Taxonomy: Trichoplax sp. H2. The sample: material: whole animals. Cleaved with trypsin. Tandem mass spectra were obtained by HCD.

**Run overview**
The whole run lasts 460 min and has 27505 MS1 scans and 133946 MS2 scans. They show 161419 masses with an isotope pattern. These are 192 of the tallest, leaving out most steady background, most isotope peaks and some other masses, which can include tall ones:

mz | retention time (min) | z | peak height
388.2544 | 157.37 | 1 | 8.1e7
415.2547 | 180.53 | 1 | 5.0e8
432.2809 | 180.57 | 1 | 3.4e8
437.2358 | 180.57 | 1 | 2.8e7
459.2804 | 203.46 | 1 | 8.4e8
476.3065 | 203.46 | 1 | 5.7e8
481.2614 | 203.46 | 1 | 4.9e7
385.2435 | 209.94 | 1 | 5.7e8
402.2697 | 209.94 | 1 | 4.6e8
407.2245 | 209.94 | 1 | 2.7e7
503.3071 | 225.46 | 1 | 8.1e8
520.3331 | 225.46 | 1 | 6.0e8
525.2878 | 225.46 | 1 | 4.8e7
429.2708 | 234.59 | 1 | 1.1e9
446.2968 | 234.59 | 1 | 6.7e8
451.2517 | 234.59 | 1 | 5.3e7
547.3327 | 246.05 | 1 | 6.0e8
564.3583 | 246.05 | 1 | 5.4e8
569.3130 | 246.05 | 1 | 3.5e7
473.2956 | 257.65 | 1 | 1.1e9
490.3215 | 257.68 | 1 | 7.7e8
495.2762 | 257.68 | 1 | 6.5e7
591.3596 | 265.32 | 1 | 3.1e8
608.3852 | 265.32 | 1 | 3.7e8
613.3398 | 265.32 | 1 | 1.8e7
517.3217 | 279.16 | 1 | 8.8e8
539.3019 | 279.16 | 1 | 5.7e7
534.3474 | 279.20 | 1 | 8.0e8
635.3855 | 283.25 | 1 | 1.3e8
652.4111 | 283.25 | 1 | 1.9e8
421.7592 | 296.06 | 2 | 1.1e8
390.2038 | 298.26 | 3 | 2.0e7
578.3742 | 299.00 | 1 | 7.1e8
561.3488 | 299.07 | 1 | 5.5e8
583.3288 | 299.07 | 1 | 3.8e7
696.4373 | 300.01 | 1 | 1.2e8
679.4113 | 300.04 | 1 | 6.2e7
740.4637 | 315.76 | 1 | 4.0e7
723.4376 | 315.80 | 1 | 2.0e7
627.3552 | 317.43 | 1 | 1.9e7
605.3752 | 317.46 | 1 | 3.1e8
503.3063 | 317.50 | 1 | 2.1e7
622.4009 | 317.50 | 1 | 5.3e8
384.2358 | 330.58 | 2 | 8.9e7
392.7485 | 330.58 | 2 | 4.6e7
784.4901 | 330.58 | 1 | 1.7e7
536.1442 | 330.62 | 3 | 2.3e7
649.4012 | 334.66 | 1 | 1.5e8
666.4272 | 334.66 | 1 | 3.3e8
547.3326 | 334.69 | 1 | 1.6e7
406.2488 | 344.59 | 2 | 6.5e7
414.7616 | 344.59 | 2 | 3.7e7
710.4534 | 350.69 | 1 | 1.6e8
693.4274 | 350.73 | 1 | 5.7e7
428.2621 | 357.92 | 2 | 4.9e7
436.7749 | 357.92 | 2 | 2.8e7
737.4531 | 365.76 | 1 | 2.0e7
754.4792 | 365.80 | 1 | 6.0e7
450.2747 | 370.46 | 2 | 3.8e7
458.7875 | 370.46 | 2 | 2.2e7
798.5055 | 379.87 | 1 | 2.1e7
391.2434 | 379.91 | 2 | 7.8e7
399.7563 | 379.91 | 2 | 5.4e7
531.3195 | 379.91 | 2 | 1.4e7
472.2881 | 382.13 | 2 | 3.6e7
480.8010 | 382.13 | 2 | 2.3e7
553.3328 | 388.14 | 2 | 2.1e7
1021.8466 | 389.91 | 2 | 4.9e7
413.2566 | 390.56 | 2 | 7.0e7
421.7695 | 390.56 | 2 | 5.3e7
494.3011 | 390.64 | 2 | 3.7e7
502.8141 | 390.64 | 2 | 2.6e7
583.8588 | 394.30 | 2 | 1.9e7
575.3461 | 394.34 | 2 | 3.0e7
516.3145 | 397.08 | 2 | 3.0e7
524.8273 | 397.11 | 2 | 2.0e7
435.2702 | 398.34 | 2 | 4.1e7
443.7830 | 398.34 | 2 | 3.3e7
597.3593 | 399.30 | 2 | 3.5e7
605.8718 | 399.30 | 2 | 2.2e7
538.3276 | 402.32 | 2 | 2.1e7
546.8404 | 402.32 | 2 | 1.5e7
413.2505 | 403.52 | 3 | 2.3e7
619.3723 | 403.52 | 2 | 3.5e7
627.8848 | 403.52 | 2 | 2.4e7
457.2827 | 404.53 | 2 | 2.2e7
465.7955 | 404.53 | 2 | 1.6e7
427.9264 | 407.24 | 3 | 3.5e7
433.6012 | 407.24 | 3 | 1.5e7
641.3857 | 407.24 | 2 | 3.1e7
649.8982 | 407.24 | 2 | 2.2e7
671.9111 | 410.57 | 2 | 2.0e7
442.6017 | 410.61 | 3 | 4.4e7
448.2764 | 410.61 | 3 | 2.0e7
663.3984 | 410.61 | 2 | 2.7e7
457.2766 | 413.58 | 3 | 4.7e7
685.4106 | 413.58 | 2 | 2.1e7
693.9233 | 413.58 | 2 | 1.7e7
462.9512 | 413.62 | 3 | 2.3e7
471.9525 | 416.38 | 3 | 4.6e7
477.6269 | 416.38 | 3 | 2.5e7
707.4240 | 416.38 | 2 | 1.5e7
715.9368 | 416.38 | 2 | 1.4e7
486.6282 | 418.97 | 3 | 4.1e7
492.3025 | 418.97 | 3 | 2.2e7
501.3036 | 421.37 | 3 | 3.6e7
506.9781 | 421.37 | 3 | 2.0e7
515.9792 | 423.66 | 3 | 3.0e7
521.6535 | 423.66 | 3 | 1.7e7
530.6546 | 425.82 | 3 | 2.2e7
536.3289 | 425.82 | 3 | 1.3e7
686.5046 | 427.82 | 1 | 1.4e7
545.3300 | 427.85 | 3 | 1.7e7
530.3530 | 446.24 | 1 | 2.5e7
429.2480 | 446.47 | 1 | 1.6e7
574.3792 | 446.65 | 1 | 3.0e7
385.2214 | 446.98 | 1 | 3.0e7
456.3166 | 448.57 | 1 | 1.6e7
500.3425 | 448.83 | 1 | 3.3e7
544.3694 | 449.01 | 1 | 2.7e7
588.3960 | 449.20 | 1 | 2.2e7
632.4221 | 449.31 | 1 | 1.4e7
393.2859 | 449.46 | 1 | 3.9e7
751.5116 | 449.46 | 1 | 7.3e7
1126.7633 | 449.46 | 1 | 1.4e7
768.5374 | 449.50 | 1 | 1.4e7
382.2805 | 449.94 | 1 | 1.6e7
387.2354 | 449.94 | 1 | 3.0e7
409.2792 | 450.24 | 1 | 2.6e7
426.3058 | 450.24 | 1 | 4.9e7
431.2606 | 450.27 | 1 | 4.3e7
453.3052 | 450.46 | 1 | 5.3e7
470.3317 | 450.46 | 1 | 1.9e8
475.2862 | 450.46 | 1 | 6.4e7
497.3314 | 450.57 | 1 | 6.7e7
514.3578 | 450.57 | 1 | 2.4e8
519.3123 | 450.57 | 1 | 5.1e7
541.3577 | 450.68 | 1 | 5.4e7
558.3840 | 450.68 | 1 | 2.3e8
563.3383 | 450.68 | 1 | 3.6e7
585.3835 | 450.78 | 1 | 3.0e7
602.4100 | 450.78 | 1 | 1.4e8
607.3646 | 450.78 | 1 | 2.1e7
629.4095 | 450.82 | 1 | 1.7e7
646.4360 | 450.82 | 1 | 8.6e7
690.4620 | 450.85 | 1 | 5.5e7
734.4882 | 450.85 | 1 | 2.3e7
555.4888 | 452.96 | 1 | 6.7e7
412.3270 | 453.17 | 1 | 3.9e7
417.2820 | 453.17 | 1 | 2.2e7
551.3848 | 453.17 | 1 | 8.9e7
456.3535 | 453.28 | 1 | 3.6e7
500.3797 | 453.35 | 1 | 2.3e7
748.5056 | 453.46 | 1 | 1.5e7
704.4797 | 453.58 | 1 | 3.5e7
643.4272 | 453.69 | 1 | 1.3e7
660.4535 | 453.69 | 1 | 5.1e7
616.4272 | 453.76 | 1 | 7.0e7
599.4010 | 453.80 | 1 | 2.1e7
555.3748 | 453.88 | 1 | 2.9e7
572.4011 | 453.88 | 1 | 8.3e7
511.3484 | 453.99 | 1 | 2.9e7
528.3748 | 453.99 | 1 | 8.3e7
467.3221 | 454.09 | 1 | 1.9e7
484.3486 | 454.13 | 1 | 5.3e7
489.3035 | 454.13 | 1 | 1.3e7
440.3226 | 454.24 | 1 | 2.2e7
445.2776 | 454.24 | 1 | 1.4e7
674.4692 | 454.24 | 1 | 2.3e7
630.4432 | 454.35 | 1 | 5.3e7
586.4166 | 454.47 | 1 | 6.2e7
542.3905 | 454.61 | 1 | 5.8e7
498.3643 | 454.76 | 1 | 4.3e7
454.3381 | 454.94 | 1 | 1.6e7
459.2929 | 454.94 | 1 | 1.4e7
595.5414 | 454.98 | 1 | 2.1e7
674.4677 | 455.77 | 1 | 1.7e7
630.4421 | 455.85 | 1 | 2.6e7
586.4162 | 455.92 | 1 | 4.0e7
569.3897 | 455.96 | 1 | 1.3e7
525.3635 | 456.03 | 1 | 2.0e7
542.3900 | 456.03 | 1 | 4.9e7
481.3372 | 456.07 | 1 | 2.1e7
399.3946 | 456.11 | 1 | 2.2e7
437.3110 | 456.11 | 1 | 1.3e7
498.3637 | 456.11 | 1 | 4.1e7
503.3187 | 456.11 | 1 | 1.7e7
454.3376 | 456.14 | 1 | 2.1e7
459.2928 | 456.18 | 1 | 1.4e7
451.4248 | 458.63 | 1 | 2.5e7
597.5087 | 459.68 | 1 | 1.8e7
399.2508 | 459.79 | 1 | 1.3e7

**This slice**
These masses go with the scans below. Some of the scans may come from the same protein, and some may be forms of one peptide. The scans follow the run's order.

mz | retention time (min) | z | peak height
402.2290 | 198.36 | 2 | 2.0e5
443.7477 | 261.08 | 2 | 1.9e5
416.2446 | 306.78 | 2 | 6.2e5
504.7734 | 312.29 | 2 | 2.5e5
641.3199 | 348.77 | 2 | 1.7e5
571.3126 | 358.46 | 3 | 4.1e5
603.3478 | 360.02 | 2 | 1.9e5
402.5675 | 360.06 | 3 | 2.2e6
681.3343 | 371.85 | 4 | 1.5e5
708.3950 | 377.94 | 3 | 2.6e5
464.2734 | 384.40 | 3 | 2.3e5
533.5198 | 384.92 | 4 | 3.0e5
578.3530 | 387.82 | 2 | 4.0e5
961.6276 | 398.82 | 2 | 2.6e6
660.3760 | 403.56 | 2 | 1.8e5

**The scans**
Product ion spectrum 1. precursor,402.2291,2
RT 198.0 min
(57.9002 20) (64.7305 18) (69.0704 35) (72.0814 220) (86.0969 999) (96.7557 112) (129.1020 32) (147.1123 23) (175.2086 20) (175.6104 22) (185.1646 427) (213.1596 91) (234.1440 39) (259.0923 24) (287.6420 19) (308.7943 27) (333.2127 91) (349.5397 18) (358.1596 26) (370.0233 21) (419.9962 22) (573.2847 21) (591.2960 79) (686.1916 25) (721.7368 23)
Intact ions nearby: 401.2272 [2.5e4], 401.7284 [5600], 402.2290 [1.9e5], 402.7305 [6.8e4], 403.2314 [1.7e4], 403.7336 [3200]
Interpreted peaks: [(72.0814, "V immonium"), (86.0969, "L/I immonium"), (129.1020, "y1-18"), (147.1123, "y1"), (185.1646, "a2"), (213.1596, "b2"), (234.1440, "y2"), (259.0923, "internal EE"), (287.6420, "y5-17^2"), (333.2127, "y3"), (358.1596, "internal VEE"), (573.2847, "y5-18"), (591.2960, "y5")]
Ranking:
- IVEEVSK, uncertain
- LVEEVSK, outside chance
The I/L forms fit the peaks equally well.
Source protein: Electron transfer flavoprotein subunit alpha (TRIADDRAFT_63743, B3RRS3, Trichoplax adhaerens), if the peptide is right

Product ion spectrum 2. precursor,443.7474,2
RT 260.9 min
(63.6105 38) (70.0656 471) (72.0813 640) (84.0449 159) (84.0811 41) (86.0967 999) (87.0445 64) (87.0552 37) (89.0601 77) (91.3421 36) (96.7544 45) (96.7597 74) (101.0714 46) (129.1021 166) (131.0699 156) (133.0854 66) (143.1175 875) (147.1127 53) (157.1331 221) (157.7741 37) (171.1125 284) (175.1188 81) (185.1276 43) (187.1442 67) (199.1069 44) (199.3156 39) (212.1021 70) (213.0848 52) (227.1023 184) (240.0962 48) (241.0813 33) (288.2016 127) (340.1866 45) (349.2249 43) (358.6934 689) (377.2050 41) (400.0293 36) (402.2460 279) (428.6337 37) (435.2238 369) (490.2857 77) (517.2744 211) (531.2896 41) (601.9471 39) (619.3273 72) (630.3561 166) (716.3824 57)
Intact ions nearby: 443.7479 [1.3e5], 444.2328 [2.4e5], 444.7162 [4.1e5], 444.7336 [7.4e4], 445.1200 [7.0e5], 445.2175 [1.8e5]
Interpreted peaks: [(70.0656, "P immonium"), (72.0813, "V immonium"), (84.0449, "E-18 immonium"), (84.0811, "K-17 immonium"), (86.0967, "L/I immonium"), (129.1021, "y1-18"), (143.1175, "a2"), (147.1127, "y1"), (171.1125, "b2"), (199.1069, "internal PE-28"), (227.1023, "internal PE"), (340.1866, "internal PEL"), (358.6934, "y6^2"), (377.2050, "y3"), (490.2857, "y4"), (619.3273, "y5"), (716.3824, "y6")]
Ranking:
- AVPELTEK, secure
Source protein: Electron transfer flavoprotein subunit alpha (TRIADDRAFT_63743, B3RRS3, Trichoplax adhaerens)

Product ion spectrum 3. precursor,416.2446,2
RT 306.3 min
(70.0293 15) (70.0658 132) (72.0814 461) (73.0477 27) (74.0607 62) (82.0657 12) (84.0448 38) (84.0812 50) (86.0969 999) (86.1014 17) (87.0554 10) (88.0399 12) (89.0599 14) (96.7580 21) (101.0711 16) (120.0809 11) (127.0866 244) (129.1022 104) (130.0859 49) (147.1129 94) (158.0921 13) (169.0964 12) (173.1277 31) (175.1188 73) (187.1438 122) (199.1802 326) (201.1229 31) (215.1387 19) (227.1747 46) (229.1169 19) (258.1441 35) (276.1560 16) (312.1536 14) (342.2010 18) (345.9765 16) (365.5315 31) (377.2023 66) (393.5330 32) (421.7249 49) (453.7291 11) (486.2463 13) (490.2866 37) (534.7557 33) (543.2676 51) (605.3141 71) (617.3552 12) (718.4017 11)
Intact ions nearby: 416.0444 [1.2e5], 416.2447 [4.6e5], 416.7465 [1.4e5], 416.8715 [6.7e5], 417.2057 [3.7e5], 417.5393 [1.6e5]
Interpreted peaks: [(74.0607, "T immonium"), (84.0448, "E-18 immonium"), (84.0812, "K-17 immonium"), (86.0969, "L/I immonium"), (88.0399, "D immonium"), (129.1022, "y1-18"), (130.0859, "y1-17"), (147.1129, "y1"), (187.1438, "internal IT-28"), (199.1802, "a2"), (201.1229, "internal LD-28"), (215.1387, "internal IT"), (227.1747, "b2"), (229.1169, "internal LD"), (258.1441, "y2-18"), (276.1560, "y2"), (342.2010, "b3"), (377.2023, "y3"), (490.2866, "y4"), (605.3141, "y5"), (718.4017, "y6")]
Ranking:
- LLDITEK, secure
Source protein: EGF-like domain-containing protein (TRIADDRAFT_61862, B3SC70, Trichoplax adhaerens)

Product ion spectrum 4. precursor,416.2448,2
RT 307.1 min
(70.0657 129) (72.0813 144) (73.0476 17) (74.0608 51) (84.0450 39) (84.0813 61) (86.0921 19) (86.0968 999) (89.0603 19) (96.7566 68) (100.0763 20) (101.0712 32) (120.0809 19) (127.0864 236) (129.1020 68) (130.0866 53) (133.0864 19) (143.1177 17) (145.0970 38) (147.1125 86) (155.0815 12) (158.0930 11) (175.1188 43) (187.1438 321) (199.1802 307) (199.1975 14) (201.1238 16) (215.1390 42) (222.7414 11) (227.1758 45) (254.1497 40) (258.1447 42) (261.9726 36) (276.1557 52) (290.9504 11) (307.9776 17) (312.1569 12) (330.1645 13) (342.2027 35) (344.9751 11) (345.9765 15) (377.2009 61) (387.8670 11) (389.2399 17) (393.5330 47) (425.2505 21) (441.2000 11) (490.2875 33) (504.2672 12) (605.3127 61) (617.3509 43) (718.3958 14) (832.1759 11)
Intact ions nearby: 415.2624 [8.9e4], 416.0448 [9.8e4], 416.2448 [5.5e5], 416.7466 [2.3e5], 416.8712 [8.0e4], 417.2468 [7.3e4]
The same precursor as scan 3. Shared peaks include scan 3's b2, b3, y1, y2, y3, y4, y5 and y6.
Interpreted peaks: [(74.0608, "T immonium"), (84.0450, "E-18 immonium"), (84.0813, "K-17 immonium"), (86.0968, "L/I immonium"), (129.1020, "y1-18"), (130.0866, "y1-17"), (147.1125, "y1"), (187.1438, "internal IT-28"), (199.1802, "a2"), (215.1390, "internal IT"), (227.1758, "b2"), (258.1447, "y2-18"), (276.1557, "y2"), (312.1569, "internal DIT-18"), (330.1645, "internal DIT"), (342.2027, "b3"), (377.2009, "y3"), (490.2875, "y4"), (605.3127, "y5"), (718.3958, "y6")]
Ranking:
- LLDITEK, probable
- TIIDIEK, outside chance
More than one sequence is compatible with the scan.
Source protein: EGF-like domain-containing protein (TRIADDRAFT_61862, B3SC70, Trichoplax adhaerens)

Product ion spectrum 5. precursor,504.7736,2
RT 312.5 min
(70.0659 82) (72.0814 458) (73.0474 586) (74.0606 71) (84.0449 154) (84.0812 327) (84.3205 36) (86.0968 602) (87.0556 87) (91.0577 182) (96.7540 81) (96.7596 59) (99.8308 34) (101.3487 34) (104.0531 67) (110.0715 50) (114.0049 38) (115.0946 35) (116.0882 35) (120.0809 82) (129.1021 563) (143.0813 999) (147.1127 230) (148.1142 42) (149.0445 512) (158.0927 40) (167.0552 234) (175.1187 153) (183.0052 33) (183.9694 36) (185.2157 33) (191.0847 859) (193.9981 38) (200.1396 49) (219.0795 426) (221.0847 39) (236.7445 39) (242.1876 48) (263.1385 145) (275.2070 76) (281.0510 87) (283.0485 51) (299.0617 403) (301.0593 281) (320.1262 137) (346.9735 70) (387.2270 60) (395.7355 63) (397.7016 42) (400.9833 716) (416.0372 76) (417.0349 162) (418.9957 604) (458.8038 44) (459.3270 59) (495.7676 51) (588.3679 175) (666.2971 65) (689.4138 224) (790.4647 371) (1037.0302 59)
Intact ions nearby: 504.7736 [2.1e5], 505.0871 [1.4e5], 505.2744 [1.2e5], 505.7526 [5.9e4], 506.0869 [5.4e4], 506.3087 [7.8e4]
Interpreted peaks: [(74.0606, "T immonium"), (84.0449, "E-18 immonium"), (84.0812, "K-17 immonium"), (86.0968, "L/I immonium"), (104.0531, "M immonium"), (129.1021, "y1-18"), (147.1127, "y1"), (148.1142, "y1 isotope"), (191.0847, "a2"), (219.0795, "b2"), (275.2070, "y2"), (320.1262, "b3"), (395.7355, "y7^2"), (459.3270, "y4"), (495.7676, "precursor-18^2"), (588.3679, "y5"), (689.4138, "y6"), (790.4647, "y7")]
Ranking:
- SMTTEALKK, secure
Source protein: Citrate synthase (TRIADDRAFT_54073, B3RR13, Trichoplax adhaerens)

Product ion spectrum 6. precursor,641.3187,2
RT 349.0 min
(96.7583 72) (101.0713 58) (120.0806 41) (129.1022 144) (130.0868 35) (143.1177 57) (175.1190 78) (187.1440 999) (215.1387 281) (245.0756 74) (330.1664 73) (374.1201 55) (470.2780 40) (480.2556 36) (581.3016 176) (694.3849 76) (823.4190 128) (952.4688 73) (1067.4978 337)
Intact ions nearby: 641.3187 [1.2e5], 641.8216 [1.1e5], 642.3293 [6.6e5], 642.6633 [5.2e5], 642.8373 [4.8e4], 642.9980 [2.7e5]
Interpreted peaks: [(120.0806, "F immonium"), (175.1190, "y1"), (187.1440, "a2"), (215.1387, "b2"), (245.0756, "internal DE"), (330.1664, "b3"), (374.1201, "internal DEE"), (480.2556, "y4"), (581.3016, "y5"), (694.3849, "y6"), (823.4190, "y7"), (952.4688, "y8"), (1067.4978, "y9")]
Ranking:
- TLDEEITAFSR, secure
Source protein: Septin (TRIADDRAFT_63948, B3RY64, Trichoplax adhaerens)

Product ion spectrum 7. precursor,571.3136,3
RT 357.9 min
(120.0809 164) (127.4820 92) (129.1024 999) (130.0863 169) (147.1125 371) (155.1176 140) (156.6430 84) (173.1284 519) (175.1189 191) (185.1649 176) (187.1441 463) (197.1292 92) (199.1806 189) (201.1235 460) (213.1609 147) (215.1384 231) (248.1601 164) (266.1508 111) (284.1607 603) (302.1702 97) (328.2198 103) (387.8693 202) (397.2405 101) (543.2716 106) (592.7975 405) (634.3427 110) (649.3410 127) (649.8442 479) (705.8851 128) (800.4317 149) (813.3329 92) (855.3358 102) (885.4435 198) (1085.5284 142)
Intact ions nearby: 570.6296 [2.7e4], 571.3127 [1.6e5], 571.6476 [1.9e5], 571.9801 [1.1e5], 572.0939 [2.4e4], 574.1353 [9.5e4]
Interpreted peaks: [(129.1024, "y1-18"), (130.0863, "y1-17"), (147.1125, "y1"), (173.1284, "a2"), (185.1649, "internal IV-28"), (187.1441, "internal TL-28"), (197.1292, "internal TL-18"), (201.1235, "b2"), (213.1609, "internal IV"), (215.1384, "internal TL"), (248.1601, "y2"), (284.1607, "b3-18"), (302.1702, "b3"), (397.2405, "b4-18"), (543.2716, "y10^2"), (592.7975, "y11^2"), (634.3427, "y6"), (649.3410, "y12^2"), (705.8851, "y13^2"), (885.4435, "y8"), (1085.5284, "y10")]
Ranking:
- LSTLIVAEHNGESLTK, secure
Source protein: Electron transfer flavoprotein subunit alpha (TRIADDRAFT_63743, B3RRS3, Trichoplax adhaerens)

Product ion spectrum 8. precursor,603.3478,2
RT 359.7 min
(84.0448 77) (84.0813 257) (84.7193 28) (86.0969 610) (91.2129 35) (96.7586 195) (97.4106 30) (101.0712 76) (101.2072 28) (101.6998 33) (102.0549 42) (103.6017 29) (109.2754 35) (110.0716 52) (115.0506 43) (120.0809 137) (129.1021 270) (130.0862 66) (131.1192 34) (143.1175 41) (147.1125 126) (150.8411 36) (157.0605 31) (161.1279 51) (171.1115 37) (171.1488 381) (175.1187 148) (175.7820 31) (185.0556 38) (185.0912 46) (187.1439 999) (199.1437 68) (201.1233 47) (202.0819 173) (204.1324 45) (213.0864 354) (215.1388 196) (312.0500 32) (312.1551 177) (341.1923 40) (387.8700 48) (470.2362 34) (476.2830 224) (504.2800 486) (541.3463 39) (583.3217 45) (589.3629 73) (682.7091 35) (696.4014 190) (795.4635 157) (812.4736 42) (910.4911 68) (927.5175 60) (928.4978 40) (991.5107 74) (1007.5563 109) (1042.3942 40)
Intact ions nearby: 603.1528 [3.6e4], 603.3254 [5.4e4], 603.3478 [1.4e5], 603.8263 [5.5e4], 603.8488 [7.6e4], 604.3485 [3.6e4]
Interpreted peaks: [(84.0448, "E-18 immonium"), (84.0813, "K-17 immonium"), (86.0969, "L/I immonium"), (102.0549, "E immonium"), (110.0716, "H immonium"), (129.1021, "y1-18"), (130.0862, "y1-17"), (147.1125, "y1"), (171.1488, "a2"), (199.1437, "b2"), (204.1324, "y2"), (312.1551, "internal VPD"), (341.1923, "y3"), (470.2362, "y4"), (504.2800, "y9^2"), (583.3217, "y5"), (696.4014, "y6"), (795.4635, "y7"), (910.4911, "y8"), (1007.5563, "y9")]
Ranking:
- VVPDVLLEHGK, secure
Source protein: Citrate synthase (TRIADDRAFT_54073, B3RR13, Trichoplax adhaerens)

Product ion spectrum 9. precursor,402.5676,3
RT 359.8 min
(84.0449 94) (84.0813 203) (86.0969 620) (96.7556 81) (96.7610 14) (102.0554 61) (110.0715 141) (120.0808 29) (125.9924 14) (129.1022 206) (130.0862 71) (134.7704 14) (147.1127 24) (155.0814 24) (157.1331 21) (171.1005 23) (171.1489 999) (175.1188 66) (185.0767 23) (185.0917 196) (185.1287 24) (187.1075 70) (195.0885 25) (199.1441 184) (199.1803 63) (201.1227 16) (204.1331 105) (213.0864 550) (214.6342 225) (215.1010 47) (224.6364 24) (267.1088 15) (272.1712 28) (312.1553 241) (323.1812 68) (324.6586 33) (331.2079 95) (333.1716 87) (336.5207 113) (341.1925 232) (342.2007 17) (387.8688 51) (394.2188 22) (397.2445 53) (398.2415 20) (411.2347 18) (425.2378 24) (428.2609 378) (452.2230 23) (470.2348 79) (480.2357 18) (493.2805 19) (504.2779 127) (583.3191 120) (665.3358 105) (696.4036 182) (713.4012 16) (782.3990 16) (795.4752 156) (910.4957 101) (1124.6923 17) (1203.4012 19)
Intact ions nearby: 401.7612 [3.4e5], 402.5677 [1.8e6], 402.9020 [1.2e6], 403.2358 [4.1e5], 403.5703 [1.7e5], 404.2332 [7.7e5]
The same neutral mass as scan 8, at another charge and at about the same time. The peaks in common include scan 8's y2, y3, y4, y5, y6, y7, y8 and y9^2.
Interpreted peaks: [(84.0449, "E-18 immonium"), (84.0813, "K-17 immonium"), (86.0969, "L/I immonium"), (102.0554, "E immonium"), (110.0715, "H immonium"), (129.1022, "y1-18"), (130.0862, "y1-17"), (147.1127, "y1"), (171.1005, "y3^2"), (171.1489, "a2"), (185.0917, "internal PD-28"), (187.1075, "y2-17"), (195.0885, "internal HG"), (199.1441, "b2"), (204.1331, "y2"), (213.0864, "internal PD"), (215.1010, "internal DV"), (267.1088, "internal EH"), (312.1553, "internal VPD"), (323.1812, "y3-18"), (336.5207, "y9^3"), (341.1925, "y3"), (398.2415, "y7^2"), (425.2378, "internal PDVL"), (452.2230, "y4-18"), (470.2348, "y4"), (504.2779, "y9^2"), (583.3191, "y5"), (696.4036, "y6"), (795.4752, "y7"), (910.4957, "y8")]
Ranking:
- VVPDVLLEHGK, secure
Source protein: Citrate synthase (TRIADDRAFT_54073, B3RR13, Trichoplax adhaerens)

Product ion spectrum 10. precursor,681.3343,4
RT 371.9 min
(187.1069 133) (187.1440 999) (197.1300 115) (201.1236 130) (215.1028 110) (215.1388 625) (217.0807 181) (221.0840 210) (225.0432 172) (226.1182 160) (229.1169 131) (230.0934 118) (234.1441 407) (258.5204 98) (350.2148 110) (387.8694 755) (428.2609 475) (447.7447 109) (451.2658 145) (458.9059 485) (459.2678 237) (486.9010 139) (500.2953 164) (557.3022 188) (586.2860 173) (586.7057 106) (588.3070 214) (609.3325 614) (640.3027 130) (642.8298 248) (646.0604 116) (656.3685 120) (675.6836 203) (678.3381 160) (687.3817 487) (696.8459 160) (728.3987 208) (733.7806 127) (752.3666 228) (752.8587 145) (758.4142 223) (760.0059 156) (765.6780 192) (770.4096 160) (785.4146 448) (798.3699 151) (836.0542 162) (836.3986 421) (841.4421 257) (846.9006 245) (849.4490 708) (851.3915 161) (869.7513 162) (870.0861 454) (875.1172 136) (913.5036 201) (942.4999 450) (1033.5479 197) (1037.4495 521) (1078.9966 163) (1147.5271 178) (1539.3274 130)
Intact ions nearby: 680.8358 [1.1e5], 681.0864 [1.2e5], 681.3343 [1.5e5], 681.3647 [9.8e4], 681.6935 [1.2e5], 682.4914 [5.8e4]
Interpreted peaks: [(187.1440, "a2"), (197.1300, "b2-18"), (215.1388, "b2"), (234.1441, "y2"), (451.2658, "internal TLVH"), (640.3027, "y11^2"), (696.8459, "y12^2"), (752.3666, "y13-17^2"), (798.3699, "y21^3"), (836.0542, "y22^3"), (846.9006, "y15^2"), (851.3915, "y7"), (869.7513, "y23^3"), (870.0861, "y23^3 isotope"), (1037.4495, "y9"), (1078.9966, "y19^2"), (1147.5271, "y20^2")]
Ranking:
- LTLVHTESFGDQINKGESC[+57.0215]EQISK picked at isotope +2, probable
Source protein: Septin (TRIADDRAFT_63948, B3RY64, Trichoplax adhaerens)

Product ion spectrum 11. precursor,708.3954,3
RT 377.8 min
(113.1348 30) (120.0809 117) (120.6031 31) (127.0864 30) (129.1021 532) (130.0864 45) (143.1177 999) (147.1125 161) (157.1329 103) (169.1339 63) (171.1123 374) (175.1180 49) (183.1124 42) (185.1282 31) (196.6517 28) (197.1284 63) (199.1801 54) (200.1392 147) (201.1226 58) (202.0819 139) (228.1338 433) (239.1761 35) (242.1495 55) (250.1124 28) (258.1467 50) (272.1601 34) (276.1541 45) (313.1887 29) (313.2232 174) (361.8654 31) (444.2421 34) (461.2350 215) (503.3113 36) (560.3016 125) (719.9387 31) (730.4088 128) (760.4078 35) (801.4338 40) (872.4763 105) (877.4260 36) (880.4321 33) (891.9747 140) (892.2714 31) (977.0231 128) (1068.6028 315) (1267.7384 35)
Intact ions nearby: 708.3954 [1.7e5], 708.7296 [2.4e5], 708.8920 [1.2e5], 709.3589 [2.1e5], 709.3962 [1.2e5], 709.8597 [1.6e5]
Interpreted peaks: [(129.1021, "y1-18"), (130.0864, "y1-17"), (143.1177, "a2"), (147.1125, "y1"), (157.1329, "internal LA-28"), (169.1339, "internal PV-28"), (171.1123, "b2"), (185.1282, "internal LA"), (197.1284, "internal PV"), (200.1392, "a3"), (228.1338, "b3"), (242.1495, "internal GLA"), (258.1467, "y2-18"), (272.1601, "internal TGL"), (276.1541, "y2"), (313.1887, "internal AAGL"), (313.2232, "internal LAK"), (461.2350, "y4"), (560.3016, "y5"), (730.4088, "y7"), (801.4338, "y8"), (872.4763, "y9"), (891.9747, "y18^2"), (977.0231, "y20^2"), (1068.6028, "y11"), (1267.7384, "y13")]
Ranking:
- GLGLDETGLAKPVAAGLVGQEK, secure
Source protein: RuvB-like helicase (TRIADDRAFT_50758, B3S640, Trichoplax adhaerens)

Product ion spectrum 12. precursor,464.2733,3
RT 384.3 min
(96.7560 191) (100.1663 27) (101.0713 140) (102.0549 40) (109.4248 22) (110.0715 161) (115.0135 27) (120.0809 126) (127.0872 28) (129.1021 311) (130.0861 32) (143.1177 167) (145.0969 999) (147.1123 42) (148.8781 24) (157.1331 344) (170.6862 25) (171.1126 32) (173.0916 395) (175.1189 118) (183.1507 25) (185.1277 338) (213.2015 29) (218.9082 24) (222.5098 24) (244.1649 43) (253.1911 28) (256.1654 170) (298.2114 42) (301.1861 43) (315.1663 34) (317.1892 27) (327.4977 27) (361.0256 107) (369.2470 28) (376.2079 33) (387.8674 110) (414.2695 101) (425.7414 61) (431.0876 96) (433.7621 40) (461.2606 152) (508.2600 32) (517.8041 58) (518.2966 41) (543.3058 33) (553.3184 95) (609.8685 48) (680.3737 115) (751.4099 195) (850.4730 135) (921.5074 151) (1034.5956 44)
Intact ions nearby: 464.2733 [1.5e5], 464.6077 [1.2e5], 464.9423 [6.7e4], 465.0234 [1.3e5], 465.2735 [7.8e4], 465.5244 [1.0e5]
Interpreted peaks: [(102.0549, "E immonium"), (110.0715, "H immonium"), (129.1021, "y1-18"), (130.0861, "y1-17"), (143.1177, "internal AV-28"), (145.0969, "a2"), (147.1123, "y1"), (157.1331, "internal AL-28"), (171.1126, "internal AV"), (173.0916, "b2"), (185.1277, "internal AL"), (244.1649, "y2"), (256.1654, "internal ALA"), (298.2114, "internal LAL"), (301.1861, "y3"), (369.2470, "internal ALAL"), (376.2079, "y7^2"), (414.2695, "y4"), (425.7414, "y8^2"), (461.2606, "y9^2"), (517.8041, "y10^2"), (543.3058, "y5"), (553.3184, "y11^2"), (609.8685, "y12^2"), (680.3737, "y6"), (751.4099, "y7"), (850.4730, "y8"), (921.5074, "y9"), (1034.5956, "y10")]
Ranking:
- TALALAVAHELGPK, secure
Source protein: RuvB-like helicase (TRIADDRAFT_50758, B3S640, Trichoplax adhaerens)

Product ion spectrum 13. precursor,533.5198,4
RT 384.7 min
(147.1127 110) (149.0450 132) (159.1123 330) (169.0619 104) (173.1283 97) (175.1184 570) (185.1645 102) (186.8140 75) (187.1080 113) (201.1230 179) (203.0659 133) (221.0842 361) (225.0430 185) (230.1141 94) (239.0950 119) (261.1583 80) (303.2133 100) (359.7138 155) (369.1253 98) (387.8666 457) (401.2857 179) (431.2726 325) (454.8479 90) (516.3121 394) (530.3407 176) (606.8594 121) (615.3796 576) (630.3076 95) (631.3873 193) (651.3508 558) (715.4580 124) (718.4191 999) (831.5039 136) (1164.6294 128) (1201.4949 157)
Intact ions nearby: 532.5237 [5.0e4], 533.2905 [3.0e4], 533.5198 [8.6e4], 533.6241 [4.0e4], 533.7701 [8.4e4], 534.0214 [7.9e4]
Interpreted peaks: none made
Ranking: unassigned

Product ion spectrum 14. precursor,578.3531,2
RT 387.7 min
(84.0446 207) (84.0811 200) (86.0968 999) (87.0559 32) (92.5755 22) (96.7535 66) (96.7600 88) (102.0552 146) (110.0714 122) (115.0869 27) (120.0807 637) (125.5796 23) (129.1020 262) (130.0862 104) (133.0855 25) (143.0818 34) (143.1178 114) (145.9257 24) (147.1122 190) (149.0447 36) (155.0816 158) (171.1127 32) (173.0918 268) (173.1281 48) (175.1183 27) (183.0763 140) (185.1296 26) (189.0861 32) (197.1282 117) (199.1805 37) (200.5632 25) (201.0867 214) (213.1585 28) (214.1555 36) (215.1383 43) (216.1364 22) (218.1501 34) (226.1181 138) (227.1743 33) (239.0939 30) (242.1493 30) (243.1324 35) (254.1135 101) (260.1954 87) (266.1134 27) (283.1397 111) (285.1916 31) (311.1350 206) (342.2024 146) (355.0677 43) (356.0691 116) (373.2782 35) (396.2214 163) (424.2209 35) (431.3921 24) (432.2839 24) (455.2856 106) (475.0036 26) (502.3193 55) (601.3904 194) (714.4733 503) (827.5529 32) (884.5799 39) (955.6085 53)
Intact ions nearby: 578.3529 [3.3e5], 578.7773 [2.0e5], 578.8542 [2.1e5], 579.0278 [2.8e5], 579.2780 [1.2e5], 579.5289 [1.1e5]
Interpreted peaks: [(84.0446, "E-18 immonium"), (84.0811, "K-17 immonium"), (86.0968, "L/I immonium"), (102.0552, "a1"), (115.0869, "internal AA-28"), (129.1020, "y1-18"), (130.0862, "y1-17"), (143.0818, "internal AA"), (143.1178, "internal GI-28"), (147.1122, "y1"), (171.1127, "internal GI"), (173.0918, "a2"), (183.0763, "b2-18"), (199.1805, "internal II-28"), (201.0867, "b2"), (213.1585, "internal IV"), (215.1383, "internal EL-28"), (227.1743, "internal II"), (242.1493, "internal AGI"), (243.1324, "internal EL"), (254.1135, "b3-18"), (260.1954, "y2"), (311.1350, "b4-18"), (342.2024, "internal IVE"), (373.2782, "y3"), (424.2209, "b5-18"), (455.2856, "internal IIVE"), (502.3193, "y4"), (601.3904, "y5"), (714.4733, "y6"), (827.5529, "y7"), (884.5799, "y8"), (955.6085, "y9")]
Ranking:
- EAAGIIVELIK, secure
Source protein: RuvB-like helicase (TRIADDRAFT_50758, B3S640, Trichoplax adhaerens)

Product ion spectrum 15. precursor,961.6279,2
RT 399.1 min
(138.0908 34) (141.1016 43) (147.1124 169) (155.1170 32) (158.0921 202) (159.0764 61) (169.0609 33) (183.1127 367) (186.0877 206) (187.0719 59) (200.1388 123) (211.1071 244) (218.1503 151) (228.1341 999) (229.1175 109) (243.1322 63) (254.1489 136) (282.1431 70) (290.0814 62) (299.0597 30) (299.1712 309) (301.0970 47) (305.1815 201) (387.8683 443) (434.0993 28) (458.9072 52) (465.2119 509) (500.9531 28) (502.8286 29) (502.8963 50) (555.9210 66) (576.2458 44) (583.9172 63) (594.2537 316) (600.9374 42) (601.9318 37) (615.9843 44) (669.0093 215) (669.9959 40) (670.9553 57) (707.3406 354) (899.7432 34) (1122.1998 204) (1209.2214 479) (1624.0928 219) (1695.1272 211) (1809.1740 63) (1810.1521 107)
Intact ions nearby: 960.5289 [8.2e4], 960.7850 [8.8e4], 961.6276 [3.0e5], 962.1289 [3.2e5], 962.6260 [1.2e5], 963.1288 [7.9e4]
Interpreted peaks: none made
Ranking: no confident match

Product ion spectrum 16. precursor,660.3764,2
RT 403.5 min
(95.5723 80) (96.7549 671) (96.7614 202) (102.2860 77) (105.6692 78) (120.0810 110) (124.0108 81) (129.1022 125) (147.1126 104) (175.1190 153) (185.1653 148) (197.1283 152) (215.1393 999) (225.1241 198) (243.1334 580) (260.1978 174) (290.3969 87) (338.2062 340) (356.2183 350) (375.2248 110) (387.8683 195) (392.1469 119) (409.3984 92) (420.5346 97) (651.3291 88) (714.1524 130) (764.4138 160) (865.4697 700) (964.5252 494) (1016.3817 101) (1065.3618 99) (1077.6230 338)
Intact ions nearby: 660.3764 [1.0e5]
Interpreted peaks: [(120.0810, "F immonium"), (129.1022, "y1-18"), (147.1126, "y1"), (215.1393, "a2"), (225.1241, "b2-18"), (243.1334, "b2"), (260.1978, "y2"), (338.2062, "b3-18"), (356.2183, "b3"), (375.2248, "y3"), (392.1469, "internal FED"), (651.3291, "y5"), (764.4138, "y6"), (865.4697, "y7"), (964.5252, "y8"), (1077.6230, "y9")]
Ranking:
- ELLVTLFEDIK, secure
Source protein: Uncharacterized protein (TRIADDRAFT_53666, B3RPU5, Trichoplax adhaerens)

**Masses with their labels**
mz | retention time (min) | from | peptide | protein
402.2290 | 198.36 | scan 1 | IVEEVSK (only a guess) | Electron transfer flavoprotein subunit alpha (B3RRS3), if the peptide is right
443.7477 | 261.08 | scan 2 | AVPELTEK | Electron transfer flavoprotein subunit alpha (B3RRS3)
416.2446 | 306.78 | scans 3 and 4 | LLDITEK | EGF-like domain-containing protein (B3SC70)
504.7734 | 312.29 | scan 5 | SMTTEALKK | Citrate synthase (B3RR13)
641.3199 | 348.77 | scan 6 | TLDEEITAFSR | Septin (B3RY64)
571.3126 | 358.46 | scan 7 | LSTLIVAEHNGESLTK | Electron transfer flavoprotein subunit alpha (B3RRS3)
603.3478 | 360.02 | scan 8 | VVPDVLLEHGK | Citrate synthase (B3RR13)
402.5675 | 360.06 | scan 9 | VVPDVLLEHGK | Citrate synthase (B3RR13)
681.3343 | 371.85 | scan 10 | LTLVHTESFGDQINKGESC[+57.0215]EQISK picked at isotope +2 | Septin (B3RY64)
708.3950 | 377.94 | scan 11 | GLGLDETGLAKPVAAGLVGQEK | RuvB-like helicase (B3S640)
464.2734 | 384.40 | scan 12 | TALALAVAHELGPK | RuvB-like helicase (B3S640)
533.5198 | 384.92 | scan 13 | unassigned | -
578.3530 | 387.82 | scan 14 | EAAGIIVELIK | RuvB-like helicase (B3S640)
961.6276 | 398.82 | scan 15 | unassigned | -
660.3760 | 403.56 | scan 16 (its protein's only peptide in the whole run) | ELLVTLFEDIK | Uncharacterized protein (B3RPU5) (rests on one peptide)

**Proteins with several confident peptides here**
- Scans 2 and 7: 2 peptides of Electron transfer flavoprotein subunit alpha (TRIADDRAFT_63743, B3RRS3, Trichoplax adhaerens). These scans cover residues 27-42 and 329-336 of its 343 residues. Scan 1 may belong here too.
- Scans 5, 8 and 9: 2 peptides of Citrate synthase (TRIADDRAFT_54073, B3RR13, Trichoplax adhaerens). These scans cover residues 400-410 and 468-476 of its 481 residues.
- Scans 6 and 10: 2 peptides of Septin (TRIADDRAFT_63948, B3RY64, Trichoplax adhaerens). These scans cover residues 97-120 and 386-396 of its 410 residues.
- Scans 11, 12 and 14: 3 peptides of RuvB-like helicase (TRIADDRAFT_50758, B3S640, Trichoplax adhaerens). These scans cover residues 23-44, 47-57 and 77-90 of its 456 residues.